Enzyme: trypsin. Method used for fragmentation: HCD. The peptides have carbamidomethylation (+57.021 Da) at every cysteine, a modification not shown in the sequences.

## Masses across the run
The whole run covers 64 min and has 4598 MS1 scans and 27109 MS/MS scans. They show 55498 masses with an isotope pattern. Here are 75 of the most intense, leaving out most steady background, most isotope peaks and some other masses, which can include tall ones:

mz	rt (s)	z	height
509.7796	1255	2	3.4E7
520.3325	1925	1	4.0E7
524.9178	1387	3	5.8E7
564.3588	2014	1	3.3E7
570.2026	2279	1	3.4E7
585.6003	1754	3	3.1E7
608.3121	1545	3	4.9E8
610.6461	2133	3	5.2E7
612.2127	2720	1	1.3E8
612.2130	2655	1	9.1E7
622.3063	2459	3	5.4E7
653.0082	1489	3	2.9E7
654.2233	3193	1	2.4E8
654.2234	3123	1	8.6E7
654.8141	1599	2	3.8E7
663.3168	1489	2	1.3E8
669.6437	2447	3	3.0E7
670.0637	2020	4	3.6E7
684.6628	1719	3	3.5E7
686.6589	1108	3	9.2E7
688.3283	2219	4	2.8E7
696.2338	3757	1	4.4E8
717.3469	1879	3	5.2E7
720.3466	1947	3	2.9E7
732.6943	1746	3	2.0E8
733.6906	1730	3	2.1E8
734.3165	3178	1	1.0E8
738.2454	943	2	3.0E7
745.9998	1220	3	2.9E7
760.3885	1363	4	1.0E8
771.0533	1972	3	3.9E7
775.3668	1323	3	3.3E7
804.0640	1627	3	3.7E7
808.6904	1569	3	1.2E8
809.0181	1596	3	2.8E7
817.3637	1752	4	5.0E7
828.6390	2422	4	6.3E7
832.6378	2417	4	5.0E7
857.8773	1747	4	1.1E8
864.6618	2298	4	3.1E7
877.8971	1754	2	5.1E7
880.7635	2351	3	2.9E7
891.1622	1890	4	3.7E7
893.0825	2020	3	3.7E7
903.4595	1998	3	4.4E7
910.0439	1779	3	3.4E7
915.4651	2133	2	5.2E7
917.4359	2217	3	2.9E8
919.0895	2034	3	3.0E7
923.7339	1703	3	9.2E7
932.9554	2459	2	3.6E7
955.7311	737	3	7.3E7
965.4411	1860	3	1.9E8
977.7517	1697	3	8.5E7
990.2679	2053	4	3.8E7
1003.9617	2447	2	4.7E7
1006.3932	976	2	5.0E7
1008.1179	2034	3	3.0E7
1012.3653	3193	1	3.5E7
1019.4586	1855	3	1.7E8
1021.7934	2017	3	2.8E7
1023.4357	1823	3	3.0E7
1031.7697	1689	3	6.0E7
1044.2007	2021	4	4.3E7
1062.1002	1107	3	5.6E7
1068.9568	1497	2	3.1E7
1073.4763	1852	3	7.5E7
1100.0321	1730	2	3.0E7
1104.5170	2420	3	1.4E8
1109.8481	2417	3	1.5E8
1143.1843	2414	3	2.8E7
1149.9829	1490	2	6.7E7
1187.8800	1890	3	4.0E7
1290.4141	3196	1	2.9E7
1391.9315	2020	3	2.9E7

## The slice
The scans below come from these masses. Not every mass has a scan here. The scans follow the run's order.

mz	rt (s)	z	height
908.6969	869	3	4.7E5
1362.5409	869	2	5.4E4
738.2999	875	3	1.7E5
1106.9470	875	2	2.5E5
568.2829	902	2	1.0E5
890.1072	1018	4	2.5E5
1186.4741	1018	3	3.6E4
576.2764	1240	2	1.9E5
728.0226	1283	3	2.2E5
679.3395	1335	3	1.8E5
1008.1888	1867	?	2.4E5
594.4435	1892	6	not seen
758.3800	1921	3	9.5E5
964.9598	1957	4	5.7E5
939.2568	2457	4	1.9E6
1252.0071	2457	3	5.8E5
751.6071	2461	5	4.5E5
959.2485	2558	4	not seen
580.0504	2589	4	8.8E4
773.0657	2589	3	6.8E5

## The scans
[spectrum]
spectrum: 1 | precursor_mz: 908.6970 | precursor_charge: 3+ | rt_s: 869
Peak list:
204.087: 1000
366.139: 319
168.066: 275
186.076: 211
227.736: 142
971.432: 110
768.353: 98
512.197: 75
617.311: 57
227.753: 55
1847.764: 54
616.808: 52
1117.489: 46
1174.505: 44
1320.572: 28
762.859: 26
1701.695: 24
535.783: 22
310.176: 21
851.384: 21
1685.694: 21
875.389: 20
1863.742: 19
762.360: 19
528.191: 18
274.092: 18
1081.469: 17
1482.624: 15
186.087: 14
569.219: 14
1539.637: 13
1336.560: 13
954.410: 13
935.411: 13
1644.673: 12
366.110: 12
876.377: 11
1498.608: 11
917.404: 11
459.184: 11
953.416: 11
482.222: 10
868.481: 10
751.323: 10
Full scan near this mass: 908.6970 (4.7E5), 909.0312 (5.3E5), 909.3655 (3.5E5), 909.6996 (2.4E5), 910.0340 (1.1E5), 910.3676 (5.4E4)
Peak assignments: 310.176 [y2 +YK]; 482.222 [y4 +GD]; 186.087 [b2 +NA]; 459.184 [b5 +TGD]; 168.066 [ox HexNAc-2H2O]; 186.076 [ox HexNAc-H2O]; 204.087 [ox HexNAc]; 366.139 [ox HexHexNAc]; 512.197 [ox HexHexNAcFuc]; 528.191 [ox Hex2HexNAc]; 768.353 [Y0]; 971.432 [Y1]; 1117.489 [Y1+Fuc]; 1174.505 [Y2]; 1320.572 [Y2+Fuc]; 1336.560 [Y3]; 1498.608 [Y4]
Top candidate: NATGDYK with an N-glycan of about 1956 Da, composition not settled - 0.90

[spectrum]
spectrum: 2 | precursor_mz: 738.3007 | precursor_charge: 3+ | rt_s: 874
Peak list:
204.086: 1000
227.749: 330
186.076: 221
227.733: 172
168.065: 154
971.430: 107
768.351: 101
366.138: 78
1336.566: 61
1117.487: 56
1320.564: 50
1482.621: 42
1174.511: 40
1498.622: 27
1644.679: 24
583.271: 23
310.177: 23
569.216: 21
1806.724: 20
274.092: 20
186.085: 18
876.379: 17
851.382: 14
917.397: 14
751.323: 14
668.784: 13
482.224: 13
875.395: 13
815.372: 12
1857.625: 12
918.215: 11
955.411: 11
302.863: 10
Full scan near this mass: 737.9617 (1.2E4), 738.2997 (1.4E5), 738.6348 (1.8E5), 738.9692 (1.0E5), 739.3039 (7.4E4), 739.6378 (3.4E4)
Peak assignments: 310.177 [y2 +YK]; 482.224 [y4 +GD]; 583.271 [y5 +T]; 186.085 [b2 +NA]; 168.065 [ox HexNAc-2H2O]; 186.076 [ox HexNAc-H2O]; 204.086 [ox HexNAc]; 366.138 [ox HexHexNAc]; 668.784 [Y3++]; 768.351 [Y0]; 971.430 [Y1]; 1117.487 [Y1+Fuc]; 1174.511 [Y2]; 1320.564 [Y2+Fuc]; 1336.566 [Y3]; 1498.622 [Y4]
Top candidate: N(+1444.53)ATGDYK - 0.90

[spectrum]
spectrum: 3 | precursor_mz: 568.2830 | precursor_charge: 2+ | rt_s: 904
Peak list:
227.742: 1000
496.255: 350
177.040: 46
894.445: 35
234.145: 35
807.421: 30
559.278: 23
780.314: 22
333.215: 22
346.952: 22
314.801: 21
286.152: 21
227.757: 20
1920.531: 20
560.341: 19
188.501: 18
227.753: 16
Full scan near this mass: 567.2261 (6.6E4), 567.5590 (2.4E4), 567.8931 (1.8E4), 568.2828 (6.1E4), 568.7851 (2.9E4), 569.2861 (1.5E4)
Peak assignments: 234.145 [y2 +SK]; 333.215 [y3 +V]; 807.421 [y8]; 894.445 [y9 +S]; 496.255 [y10++ +P]; 559.278 [parent-H2O++]
Top candidate: GSPSSTQSAVSK - 0.90

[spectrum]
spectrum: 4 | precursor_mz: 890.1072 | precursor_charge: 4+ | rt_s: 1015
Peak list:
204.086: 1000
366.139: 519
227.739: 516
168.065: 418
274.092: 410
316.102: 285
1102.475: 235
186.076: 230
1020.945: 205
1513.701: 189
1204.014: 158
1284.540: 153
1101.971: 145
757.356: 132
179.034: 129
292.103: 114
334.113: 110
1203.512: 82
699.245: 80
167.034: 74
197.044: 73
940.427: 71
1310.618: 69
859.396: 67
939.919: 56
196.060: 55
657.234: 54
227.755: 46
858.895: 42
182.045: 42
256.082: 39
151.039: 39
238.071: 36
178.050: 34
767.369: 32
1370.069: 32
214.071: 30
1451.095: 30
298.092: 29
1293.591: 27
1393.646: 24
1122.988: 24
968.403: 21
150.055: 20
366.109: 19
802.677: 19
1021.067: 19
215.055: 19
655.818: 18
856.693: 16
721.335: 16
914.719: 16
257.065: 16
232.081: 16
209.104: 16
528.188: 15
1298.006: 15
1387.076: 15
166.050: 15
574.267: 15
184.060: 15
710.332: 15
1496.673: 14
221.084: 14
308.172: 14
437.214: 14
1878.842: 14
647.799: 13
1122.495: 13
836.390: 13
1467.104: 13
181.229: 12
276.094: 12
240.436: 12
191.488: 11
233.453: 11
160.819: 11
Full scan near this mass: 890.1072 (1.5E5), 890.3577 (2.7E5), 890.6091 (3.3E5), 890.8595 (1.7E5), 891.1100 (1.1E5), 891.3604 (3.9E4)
Peak assignments: 209.104 [b2 +HA]; 308.172 [b3 +V]; 437.214 [b4 +E]; 574.267 [b5 +H]; 721.335 [b6 +F]; 168.065 [ox HexNAc-2H2O]; 186.076 [ox HexNAc-H2O]; 204.086 [ox HexNAc]; 274.092 [ox NeuAc-H2O]; 292.103 [ox NeuAc]; 366.139 [ox HexHexNAc]; 528.188 [ox Hex2HexNAc]; 655.818 [Y0++]; 657.234 [ox HexHexNAcNeuAc]; 757.356 [Y1++]; 858.895 [Y2++]; 939.919 [Y3++]; 1020.945 [Y4++]; 1101.971 [Y5++]; 1310.618 [Y0]; 1513.701 [Y1]; 1878.842 [Y3]; 859.396 [Y2++ iso1]; 940.427 [Y3++ iso1]; 1102.475 [Y5++ iso1]
Top candidate: HAVEHFNN(+2245.80)NTK selected as M+1 - 0.90

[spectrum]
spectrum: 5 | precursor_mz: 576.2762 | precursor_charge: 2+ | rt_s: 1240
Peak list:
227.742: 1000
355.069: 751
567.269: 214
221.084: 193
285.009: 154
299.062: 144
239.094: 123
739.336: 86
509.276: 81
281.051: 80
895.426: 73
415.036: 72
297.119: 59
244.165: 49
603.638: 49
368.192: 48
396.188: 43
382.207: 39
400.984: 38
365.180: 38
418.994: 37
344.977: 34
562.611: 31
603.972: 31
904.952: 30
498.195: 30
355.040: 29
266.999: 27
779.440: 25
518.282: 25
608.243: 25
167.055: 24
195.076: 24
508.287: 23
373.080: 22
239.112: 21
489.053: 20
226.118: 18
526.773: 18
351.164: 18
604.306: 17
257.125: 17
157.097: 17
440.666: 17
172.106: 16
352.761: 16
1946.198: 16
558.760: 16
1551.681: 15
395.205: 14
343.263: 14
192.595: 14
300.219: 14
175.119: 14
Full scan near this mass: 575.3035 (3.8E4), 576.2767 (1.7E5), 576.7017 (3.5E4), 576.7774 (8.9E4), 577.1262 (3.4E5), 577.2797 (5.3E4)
Peak assignments: 244.165 [y2 +PK]; 498.195 [y4 +SS(+79.97)]; 739.336 [y6 +LQ]; 895.426 [y8 +GV]; 257.125 [b2 +QQ]; 608.243 [y5-H2O]; 239.112 [b2-H2O]; 297.119 [b3-NH3]; 395.205 [b4-H2O]; 396.188 [b4-NH3]; 508.287 [b5-H2O]; 567.269 [parent-H2O++]
Top candidate: QQGVLQSS(+79.97)PK - 0.70; else QQGVLQS(+79.97)SPK - 0.15; else another sequence or form - 0.15
The peaks do not settle the modification site.

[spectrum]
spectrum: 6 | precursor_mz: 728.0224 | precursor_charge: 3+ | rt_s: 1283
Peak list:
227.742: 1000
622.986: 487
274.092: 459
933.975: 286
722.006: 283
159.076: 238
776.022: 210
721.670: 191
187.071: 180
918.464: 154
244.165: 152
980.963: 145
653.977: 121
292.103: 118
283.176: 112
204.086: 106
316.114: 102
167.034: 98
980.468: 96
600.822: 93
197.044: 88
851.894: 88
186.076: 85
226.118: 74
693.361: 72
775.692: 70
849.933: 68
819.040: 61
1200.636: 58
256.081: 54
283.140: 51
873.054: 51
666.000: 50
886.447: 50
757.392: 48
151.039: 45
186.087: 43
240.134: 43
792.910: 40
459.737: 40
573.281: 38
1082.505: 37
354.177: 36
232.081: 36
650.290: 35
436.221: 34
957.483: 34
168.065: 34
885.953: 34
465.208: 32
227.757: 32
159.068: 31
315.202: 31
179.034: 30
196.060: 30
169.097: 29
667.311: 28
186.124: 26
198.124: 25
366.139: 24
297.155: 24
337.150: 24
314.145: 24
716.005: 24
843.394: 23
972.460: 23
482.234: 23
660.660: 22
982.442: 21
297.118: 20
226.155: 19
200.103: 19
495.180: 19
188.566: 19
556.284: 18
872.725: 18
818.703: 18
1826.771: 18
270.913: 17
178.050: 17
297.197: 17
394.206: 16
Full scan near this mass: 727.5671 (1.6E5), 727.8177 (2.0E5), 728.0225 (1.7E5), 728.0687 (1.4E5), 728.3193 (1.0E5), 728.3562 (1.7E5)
Peak assignments: 244.165 [y2 +PK]; 315.202 [y3 +A]; 693.361 [y7]; 918.464 [y9 +PQ]; 459.737 [y9++]; 1200.636 [y12 +PGK]; 600.822 [y12++]; 757.392 [y15++ +QGQ]; 792.910 [y16++ +A]; 849.933 [y17++ +N]; 933.975 [y19++ +PA]; 622.986 [y19+++]; 666.000 [y20+++ +E]; 187.071 [b2 +DA]; 316.114 [b3 +E]; 226.155 [y2-H2O]; 159.076 [a2]; 283.140 [int. PAN]; 283.176 [int. PGK]; 297.155 [int. PQA]; 314.145 [int. NAQ]; 354.177 [int. PANA]; 482.234 [int. PANAQ]
Top candidate: DAEPANAQGQPGKPQASGYAPK - 0.90

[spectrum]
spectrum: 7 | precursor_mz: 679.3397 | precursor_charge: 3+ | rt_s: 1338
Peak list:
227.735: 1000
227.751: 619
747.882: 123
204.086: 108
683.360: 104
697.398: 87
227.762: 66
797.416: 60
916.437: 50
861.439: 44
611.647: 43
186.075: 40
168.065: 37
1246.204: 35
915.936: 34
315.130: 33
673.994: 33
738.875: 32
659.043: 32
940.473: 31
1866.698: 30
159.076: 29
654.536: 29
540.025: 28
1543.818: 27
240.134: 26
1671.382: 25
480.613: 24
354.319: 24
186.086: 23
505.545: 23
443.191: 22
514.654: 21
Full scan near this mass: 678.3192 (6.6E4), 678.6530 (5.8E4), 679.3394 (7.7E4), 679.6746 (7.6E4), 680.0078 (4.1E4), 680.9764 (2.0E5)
Peak assignments: 697.398 [y7]; 683.360 [y13++]; 747.882 [y14++ +E]; 797.416 [y15++ +V]; 861.439 [y16++ +Q]; 315.130 [b3 +DAQ]; 443.191 [b4 +Q]; 738.875 [y14-H2O++]; 159.076 [a2]
Top candidate: DAQQVEPEGQEKPSPAAVR - 0.90

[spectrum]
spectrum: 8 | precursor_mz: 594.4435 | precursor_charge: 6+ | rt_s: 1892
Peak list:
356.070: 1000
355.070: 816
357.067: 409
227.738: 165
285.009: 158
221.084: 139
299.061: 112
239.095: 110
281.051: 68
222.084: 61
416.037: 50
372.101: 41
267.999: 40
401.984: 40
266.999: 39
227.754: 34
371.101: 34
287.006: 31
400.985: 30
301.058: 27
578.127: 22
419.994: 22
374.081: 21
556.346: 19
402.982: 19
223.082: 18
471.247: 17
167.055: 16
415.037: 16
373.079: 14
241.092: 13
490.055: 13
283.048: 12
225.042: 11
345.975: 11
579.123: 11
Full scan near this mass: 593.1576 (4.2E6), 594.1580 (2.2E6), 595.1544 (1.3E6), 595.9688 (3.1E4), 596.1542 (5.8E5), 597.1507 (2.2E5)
Peak assignments: 556.346 [y6]; 471.247 [y10++]
Top candidate: (+42.01)-AESSAATQSPSVSSSSSGAEPSTLGGGGGSPGACPALGAK - 0.60; else another sequence or form - 0.40

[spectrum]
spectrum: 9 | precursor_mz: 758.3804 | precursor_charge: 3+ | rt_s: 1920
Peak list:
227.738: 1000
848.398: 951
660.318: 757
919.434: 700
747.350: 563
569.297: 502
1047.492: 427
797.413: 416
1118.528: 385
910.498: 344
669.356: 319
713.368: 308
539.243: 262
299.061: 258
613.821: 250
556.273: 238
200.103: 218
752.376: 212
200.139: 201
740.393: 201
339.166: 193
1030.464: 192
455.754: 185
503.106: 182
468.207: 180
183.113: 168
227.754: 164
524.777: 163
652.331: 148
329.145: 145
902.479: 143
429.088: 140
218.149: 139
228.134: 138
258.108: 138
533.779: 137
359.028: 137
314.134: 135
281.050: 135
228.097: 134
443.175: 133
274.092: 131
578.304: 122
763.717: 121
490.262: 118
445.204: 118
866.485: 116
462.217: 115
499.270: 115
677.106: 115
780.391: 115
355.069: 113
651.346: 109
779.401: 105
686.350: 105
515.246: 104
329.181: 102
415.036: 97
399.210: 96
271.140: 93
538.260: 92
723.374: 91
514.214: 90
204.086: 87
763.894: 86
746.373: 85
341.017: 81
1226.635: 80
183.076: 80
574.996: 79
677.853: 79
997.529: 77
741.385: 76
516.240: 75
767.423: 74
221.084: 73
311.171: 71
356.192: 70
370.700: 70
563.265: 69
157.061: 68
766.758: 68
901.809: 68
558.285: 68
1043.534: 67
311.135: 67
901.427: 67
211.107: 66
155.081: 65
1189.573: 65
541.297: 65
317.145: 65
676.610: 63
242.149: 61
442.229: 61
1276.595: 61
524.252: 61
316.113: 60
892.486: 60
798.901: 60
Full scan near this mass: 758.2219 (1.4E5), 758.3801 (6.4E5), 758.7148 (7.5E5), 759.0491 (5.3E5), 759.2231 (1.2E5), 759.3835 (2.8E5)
Peak assignments: 218.149 [y2 +AK]; 462.217 [y4 +DE]; 563.265 [y5 +T]; 660.318 [y6 +P]; 747.350 [y7 +S]; 848.398 [y8 +T]; 919.434 [y9 +A]; 1047.492 [y10 +Q]; 524.252 [y10++]; 1118.528 [y11 +A]; 1189.573 [y12 +A]; 1276.595 [y13 +S]; 228.134 [b2 +QV]; 356.192 [b3 +Q]; 556.273 [b5 +EA]; 669.356 [b6 +I]; 740.393 [b7 +A]; 797.413 [b8 +G]; 910.498 [b9 +I]; 997.529 [b10 +S]; 1226.635 [b13 +SAA]; 329.181 [y3-H2O]; 901.427 [y9-H2O]; 1030.464 [y10-NH3]; 515.246 [y10-H2O++]; 211.107 [b2-NH3]; 339.166 [b3-NH3]; 468.207 [b4-NH3]; 538.260 [b5-H2O]; 539.243 [b5-NH3]; 651.346 [b6-H2O]; 652.331 [b6-NH3]; 779.401 [b8-H2O]; 780.391 [b8-NH3]; 892.486 [b9-H2O]; 200.139 [a2]; 752.376 [parent-H2O+++]; 200.103 [int. AQ]; 242.149 [int. IAG]; 258.108 [int. QE]; 271.140 [int. AAQ]; 311.135 [int. QEA-H2O]; 314.134 [int. PTD]; 316.113 [int. DEA]; 317.145 [int. SSAA]; 329.145 [int. QEA]; 442.229 [int. QEAI]; 443.175 [int. PTDE]; 514.214 [int. PTDEA]
Top candidate: QVQEAIAGISSAAQATSPTDEAK - 0.99

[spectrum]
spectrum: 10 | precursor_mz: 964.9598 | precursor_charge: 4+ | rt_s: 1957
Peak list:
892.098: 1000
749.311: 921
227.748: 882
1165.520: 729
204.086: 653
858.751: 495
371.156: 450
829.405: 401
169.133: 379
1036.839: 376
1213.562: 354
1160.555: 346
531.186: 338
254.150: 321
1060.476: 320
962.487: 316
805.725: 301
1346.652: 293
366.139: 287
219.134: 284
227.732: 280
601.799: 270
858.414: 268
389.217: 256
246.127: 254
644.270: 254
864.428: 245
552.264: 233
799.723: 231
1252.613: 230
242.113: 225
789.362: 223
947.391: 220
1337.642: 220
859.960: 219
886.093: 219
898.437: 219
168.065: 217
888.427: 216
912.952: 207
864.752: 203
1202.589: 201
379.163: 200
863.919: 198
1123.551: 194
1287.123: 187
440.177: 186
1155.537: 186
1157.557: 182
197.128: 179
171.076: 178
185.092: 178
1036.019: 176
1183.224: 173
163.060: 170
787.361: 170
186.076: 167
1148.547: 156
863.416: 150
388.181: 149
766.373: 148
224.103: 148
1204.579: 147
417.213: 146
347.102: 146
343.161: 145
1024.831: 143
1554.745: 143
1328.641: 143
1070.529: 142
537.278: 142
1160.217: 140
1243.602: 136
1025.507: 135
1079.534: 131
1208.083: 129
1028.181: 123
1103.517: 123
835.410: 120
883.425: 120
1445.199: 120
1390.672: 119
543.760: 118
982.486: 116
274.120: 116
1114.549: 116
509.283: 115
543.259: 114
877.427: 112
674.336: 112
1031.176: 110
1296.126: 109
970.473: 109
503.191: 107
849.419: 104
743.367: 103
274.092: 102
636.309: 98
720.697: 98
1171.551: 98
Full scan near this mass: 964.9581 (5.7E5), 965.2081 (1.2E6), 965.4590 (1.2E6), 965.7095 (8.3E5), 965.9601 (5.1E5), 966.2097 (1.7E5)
Peak assignments: 219.134 [y2 +IS]; 379.163 [y3 +C]; 749.311 [y7]; 1165.520 [y11]; 537.278 [b5]; 674.336 [b6 +H]; 789.362 [b7 +D]; 888.427 [b8 +V]; 1103.517 [b10 +TN]; 552.264 [b10++]; 1202.589 [b11 +V]; 601.799 [b11++]; 1390.672 [b13 +ST]; 863.416 [b16++ +PTH]; 912.952 [b17++ +V]; 962.487 [b18++ +V]; 1036.019 [b19++ +F]; 1079.534 [b20++ +S]; 1252.613 [b24++]; 835.410 [b24+++]; 1296.126 [b25++ +S]; 864.428 [b25+++]; 1346.652 [b26++ +T]; 982.486 [b29+++ +PVG]; 1554.745 [b30++ +Y]; 1036.839 [b30+++]; 1160.217 [b34+++]; 1213.562 [b35+++ +C]; 254.150 [b3-H2O]; 543.259 [b10-H2O++]; 636.309 [b12-H2O++]; 1070.529 [b20-H2O++]; 1114.549 [b21-NH3++]; 1157.557 [b22-H2O++]; 1208.083 [b23-H2O++]; 1243.602 [b24-H2O++]; 1287.123 [b25-H2O++]; 1337.642 [b26-H2O++]; 509.283 [a5]; 224.103 [int. PSG-H2O]; 242.113 [int. PSG]; 347.102 [int. GEC]; 371.156 [int. PSGE]; 417.213 [int. PVGY]; 531.186 [int. PSGEC]; 644.270 [int. PSGECI]; 543.760 [b10-H2O++ iso1]; 863.919 [b16++ iso1]; 1160.555 [b34+++ iso1]
Top candidate: IASQHHDVTNVSTPTHVVFSSSTASTPVGYPSGECIS - 0.99

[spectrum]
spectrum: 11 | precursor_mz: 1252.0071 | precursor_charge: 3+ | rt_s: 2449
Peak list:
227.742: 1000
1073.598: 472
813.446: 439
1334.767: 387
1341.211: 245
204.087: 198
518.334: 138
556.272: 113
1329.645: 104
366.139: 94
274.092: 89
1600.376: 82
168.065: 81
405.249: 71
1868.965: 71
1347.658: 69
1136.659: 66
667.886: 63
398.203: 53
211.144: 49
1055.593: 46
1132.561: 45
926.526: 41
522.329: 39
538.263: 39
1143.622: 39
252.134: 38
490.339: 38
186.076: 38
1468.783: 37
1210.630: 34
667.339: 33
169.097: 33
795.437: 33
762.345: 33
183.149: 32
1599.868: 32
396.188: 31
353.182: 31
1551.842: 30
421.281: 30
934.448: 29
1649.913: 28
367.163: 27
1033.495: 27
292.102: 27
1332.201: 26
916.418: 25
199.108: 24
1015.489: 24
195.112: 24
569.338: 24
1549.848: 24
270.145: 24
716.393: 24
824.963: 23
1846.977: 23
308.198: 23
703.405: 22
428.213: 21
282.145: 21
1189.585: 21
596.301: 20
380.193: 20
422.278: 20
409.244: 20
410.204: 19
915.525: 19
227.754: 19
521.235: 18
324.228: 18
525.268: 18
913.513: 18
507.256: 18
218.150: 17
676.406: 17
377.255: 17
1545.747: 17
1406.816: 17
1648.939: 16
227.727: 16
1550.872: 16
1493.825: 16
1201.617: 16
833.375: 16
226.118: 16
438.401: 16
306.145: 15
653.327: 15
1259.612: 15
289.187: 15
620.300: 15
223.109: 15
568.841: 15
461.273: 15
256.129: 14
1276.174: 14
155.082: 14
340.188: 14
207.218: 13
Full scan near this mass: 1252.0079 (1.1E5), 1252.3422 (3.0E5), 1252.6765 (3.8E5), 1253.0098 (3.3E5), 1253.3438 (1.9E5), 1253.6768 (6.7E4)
Peak assignments: 218.150 [y2 +AK]; 289.187 [y3 +A]; 461.273 [y5 +TA]; 716.393 [y8 +PSA]; 813.446 [y9 +P]; 926.526 [y10 +L]; 1136.659 [y12 +PL]; 568.841 [y12++]; 1334.767 [y14 +PT]; 667.886 [y14++]; 703.405 [y15++ +A]; 1549.848 [y17 +GS]; 1648.939 [y18 +V]; 824.963 [y18++]; 1143.622 [y25++]; 1341.211 [y29++]; 1599.868 [y34++]; 256.129 [b3 +ASP]; 428.213 [b5 +AT]; 556.272 [b6 +Q]; 653.327 [b7 +P]; 1073.598 [b11]; 1468.783 [b15]; 795.437 [y9-H2O]; 1332.201 [y29-H2O++]; 1493.825 [y32-H2O++]; 410.204 [b5-H2O]; 538.263 [b6-H2O]; 1055.593 [b11-H2O]; 155.082 [int. PG]; 169.097 [int. PA]; 183.149 [int. PL-CO]; 195.112 [int. PP]; 199.108 [int. PT]; 211.144 [int. PL]; 226.118 [int. QP]; 252.134 [int. PGP]; 270.145 [int. PAT]; 282.145 [int. PPS]; 308.198 [int. PPL]; 324.228 [int. PLL]; 353.182 [int. PPSA]; 367.163 [int. PGPD]; 396.188 [int. PPSN]; 398.203 [int. PATQ]; 405.249 [int. PPPL]; 409.244 [int. PTPL]; 421.281 [int. PPLL]; 518.334 [int. PPPLL]; 522.329 [int. PTPLL]; 525.268 [int. PPSATA]; 1600.376 [y34++ iso1]
Top candidate: ASPATQPPPLLPPSNPGPDATVVGSAPTPLLPPSATAAAK - 0.90

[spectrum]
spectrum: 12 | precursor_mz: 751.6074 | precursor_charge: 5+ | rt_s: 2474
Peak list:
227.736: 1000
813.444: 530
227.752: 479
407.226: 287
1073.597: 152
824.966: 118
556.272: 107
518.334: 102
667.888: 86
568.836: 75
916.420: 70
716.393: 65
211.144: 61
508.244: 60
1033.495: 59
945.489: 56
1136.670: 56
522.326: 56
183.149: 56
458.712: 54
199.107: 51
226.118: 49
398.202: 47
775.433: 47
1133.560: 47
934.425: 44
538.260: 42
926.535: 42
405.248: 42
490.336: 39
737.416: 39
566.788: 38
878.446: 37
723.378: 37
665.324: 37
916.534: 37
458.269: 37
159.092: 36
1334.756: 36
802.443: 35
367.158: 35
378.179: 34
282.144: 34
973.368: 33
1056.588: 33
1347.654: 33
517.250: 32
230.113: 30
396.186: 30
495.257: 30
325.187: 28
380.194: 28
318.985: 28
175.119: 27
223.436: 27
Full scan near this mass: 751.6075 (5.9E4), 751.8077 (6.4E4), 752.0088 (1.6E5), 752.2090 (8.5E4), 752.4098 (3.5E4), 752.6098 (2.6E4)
Same neutral mass as scan 11, at another charge and at about the same time. The peaks in common include scan 11's y8, y9, y10, y12, y12++, y14, y14++ and y18++.
Peak assignments: 716.393 [y8]; 813.444 [y9 +P]; 407.226 [y9++]; 926.535 [y10 +L]; 1136.670 [y12 +PL]; 568.836 [y12++]; 1334.756 [y14 +PT]; 667.888 [y14++]; 775.433 [y17++ +GSA]; 824.966 [y18++ +V]; 556.272 [b6]; 1073.597 [b11]; 538.260 [b6-H2O]; 282.144 [int. PPS]; 367.158 [int. PGPD]; 396.186 [int. PPSN]; 398.202 [int. PATQ]; 405.248 [int. PPPL]; 495.257 [int. PATQP]; 518.334 [int. PPPLL]; 522.326 [int. PTPLL]
Top candidate: ASPATQPPPLLPPSNPGPDATVVGSAPTPLLPPSATAAAK - 0.60; else another sequence or form - 0.40

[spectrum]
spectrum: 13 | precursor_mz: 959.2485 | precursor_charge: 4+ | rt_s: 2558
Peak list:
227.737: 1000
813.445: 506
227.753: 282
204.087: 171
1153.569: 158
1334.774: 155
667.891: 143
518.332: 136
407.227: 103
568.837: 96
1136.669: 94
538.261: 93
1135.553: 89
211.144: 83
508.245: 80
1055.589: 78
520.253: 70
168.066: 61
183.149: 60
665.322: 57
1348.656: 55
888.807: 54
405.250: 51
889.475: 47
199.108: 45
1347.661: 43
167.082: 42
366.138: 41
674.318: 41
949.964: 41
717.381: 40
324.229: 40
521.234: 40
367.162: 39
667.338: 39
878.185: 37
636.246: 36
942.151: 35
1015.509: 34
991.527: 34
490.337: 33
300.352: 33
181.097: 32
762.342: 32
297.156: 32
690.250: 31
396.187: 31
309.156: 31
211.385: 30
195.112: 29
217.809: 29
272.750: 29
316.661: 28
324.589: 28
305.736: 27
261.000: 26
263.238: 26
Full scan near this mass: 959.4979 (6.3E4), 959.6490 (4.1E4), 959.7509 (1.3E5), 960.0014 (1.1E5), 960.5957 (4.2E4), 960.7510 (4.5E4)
Peak assignments: 813.445 [y9]; 407.227 [y9++]; 1136.669 [y12 +PLL]; 568.837 [y12++]; 1334.774 [y14 +PT]; 667.891 [y14++]; 636.246 [b6]; 1153.569 [b11]; 1347.661 [b13 +PP]; 309.156 [b4-H3PO4]; 538.261 [b6-H3PO4]; 1055.589 [b11-H3PO4]; 1135.553 [b11-H2O]; 324.229 [int. PLL]; 367.162 [int. PGPD]; 396.187 [int. PPSN]; 405.250 [int. PPPL]; 518.332 [int. PPPLL]; 1348.656 [b13 iso1]
Top candidate: AS(+79.97)PATQPPPLLPPSNPGPDATVVGSAPTPLLPPSATAAAK - 0.50; else another sequence or form - 0.50

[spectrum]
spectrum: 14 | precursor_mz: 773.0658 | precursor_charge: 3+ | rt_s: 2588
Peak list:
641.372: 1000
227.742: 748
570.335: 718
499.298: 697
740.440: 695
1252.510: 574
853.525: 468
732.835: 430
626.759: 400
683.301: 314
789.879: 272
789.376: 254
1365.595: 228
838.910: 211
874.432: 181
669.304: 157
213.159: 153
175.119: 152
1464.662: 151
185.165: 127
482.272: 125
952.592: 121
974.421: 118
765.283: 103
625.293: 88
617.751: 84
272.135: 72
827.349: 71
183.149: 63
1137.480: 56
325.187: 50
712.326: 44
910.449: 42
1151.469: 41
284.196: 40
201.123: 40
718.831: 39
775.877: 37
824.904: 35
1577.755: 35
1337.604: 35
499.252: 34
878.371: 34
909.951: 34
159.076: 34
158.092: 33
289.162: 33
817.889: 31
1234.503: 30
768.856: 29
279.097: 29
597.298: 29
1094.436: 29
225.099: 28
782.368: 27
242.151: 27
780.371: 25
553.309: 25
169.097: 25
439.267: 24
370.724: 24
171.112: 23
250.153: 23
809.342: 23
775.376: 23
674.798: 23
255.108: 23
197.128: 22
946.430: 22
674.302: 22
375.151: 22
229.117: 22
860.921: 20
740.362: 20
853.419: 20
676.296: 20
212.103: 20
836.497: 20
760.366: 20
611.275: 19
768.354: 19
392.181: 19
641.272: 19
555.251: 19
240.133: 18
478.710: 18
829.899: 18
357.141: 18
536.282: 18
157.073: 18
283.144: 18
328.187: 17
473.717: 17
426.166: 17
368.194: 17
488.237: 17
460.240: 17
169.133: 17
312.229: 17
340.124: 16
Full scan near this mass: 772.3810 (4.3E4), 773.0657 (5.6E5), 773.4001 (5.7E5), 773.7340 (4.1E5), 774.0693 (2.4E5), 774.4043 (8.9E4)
Peak assignments: 175.119 [y1 +R]; 289.162 [y2 +N]; 499.298 [y4 +PL]; 250.153 [y4++]; 570.335 [y5 +A]; 641.372 [y6 +A]; 740.440 [y7 +V]; 370.724 [y7++]; 853.525 [y8 +L]; 952.592 [y9 +V]; 159.076 [b2 +TG]; 375.151 [b4 +SE]; 488.237 [b5 +I]; 625.293 [b6 +H]; 712.326 [b7 +S]; 827.349 [b8 +D]; 974.421 [b9 +F]; 1137.480 [b10 +Y]; 1252.510 [b11 +D]; 626.759 [b11++]; 1365.595 [b12 +I]; 683.301 [b12++]; 1464.662 [b13 +V]; 732.835 [b13++]; 1577.755 [b14 +L]; 789.376 [b14++]; 838.910 [b15++ +V]; 874.432 [b16++ +A]; 909.951 [b17++ +A]; 158.092 [y1-NH3]; 272.135 [y2-NH3]; 482.272 [y4-NH3]; 553.309 [y5-NH3]; 836.497 [y8-NH3]; 357.141 [b4-H2O]; 809.342 [b8-H2O]; 478.710 [b9-H2O++]; 1234.503 [b11-H2O]; 617.751 [b11-H2O++]; 674.302 [b12-H2O++]; 780.371 [b14-H2O++]; 829.899 [b15-H2O++]; 460.240 [a5]; 597.298 [a6]; 946.430 [a9]; 1337.604 [a12]; 169.097 [int. AP]; 171.112 [int. VA]; 185.165 [int. IV-CO]; 201.123 [int. DI-CO]; 213.159 [int. IV]; 225.099 [int. HS]; 229.117 [int. DI]; 240.133 [int. AAP]; 242.151 [int. VAA]; 279.097 [int. YD]; 284.196 [int. LVA]; 312.229 [int. VLV]; 325.187 [int. PLN]; 328.187 [int. DIV]; 340.124 [int. HSD]; 392.181 [int. YDI]; 426.166 [int. DFY]; 674.798 [b12-H2O++ iso1]; 789.879 [b14++ iso1]; 910.449 [b17++ iso1]
Top candidate: TGSEIHSDFYDIVLVAAPLNR - 0.99

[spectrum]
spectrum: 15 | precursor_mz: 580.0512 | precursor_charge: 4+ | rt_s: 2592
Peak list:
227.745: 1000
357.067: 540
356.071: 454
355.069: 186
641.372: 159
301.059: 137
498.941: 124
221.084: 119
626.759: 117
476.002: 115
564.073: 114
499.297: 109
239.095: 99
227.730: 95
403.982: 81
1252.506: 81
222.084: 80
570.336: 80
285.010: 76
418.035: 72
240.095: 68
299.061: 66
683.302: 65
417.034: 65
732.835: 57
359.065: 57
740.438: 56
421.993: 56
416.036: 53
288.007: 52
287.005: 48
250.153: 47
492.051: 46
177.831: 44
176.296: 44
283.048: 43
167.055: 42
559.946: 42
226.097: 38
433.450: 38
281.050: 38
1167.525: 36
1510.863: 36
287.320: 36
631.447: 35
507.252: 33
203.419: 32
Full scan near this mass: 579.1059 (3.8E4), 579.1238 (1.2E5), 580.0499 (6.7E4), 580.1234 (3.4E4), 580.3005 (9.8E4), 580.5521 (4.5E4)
The same neutral mass as scan 14, at another charge and at about the same time. Shared peaks include that scan's b11++, b12++, b13++, y4, y4++, y5, y6 and y7.
Peak assignments: 499.297 [y4]; 250.153 [y4++]; 570.336 [y5 +A]; 641.372 [y6 +A]; 740.438 [y7 +V]; 1252.506 [b11]; 626.759 [b11++]; 683.302 [b12++ +I]; 732.835 [b13++ +V]
Top candidate: TGSEIHSDFYDIVLVAAPLNR - 0.90

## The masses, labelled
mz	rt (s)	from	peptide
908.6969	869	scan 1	NATGDYK plus an N-glycan near 1956 Da; its composition is open
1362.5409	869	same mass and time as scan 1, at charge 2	NATGDYK carrying about 1956 Da of N-glycan of unsettled composition
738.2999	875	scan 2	N(+1444.53)ATGDYK
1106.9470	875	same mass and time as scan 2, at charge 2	N(+1444.53)ATGDYK
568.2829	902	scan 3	GSPSSTQSAVSK
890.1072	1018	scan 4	HAVEHFNN(+2245.80)NTK selected as M+1
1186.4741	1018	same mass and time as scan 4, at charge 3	HAVEHFNN(+2245.80)NTK selected as M+1
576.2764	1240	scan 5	QQGVLQSS(+79.97)PK (site uncertain)
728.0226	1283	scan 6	DAEPANAQGQPGKPQASGYAPK
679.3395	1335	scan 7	DAQQVEPEGQEKPSPAAVR
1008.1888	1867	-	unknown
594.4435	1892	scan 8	(+42.01)-AESSAATQSPSVSSSSSGAEPSTLGGGGGSPGACPALGAK (uncertain)
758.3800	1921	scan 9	QVQEAIAGISSAAQATSPTDEAK
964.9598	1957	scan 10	IASQHHDVTNVSTPTHVVFSSSTASTPVGYPSGECIS
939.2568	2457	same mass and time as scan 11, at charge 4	ASPATQPPPLLPPSNPGPDATVVGSAPTPLLPPSATAAAK
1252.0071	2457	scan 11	ASPATQPPPLLPPSNPGPDATVVGSAPTPLLPPSATAAAK
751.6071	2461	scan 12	ASPATQPPPLLPPSNPGPDATVVGSAPTPLLPPSATAAAK (uncertain)
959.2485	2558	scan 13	AS(+79.97)PATQPPPLLPPSNPGPDATVVGSAPTPLLPPSATAAAK (only a guess)
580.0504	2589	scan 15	TGSEIHSDFYDIVLVAAPLNR
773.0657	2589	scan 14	TGSEIHSDFYDIVLVAAPLNR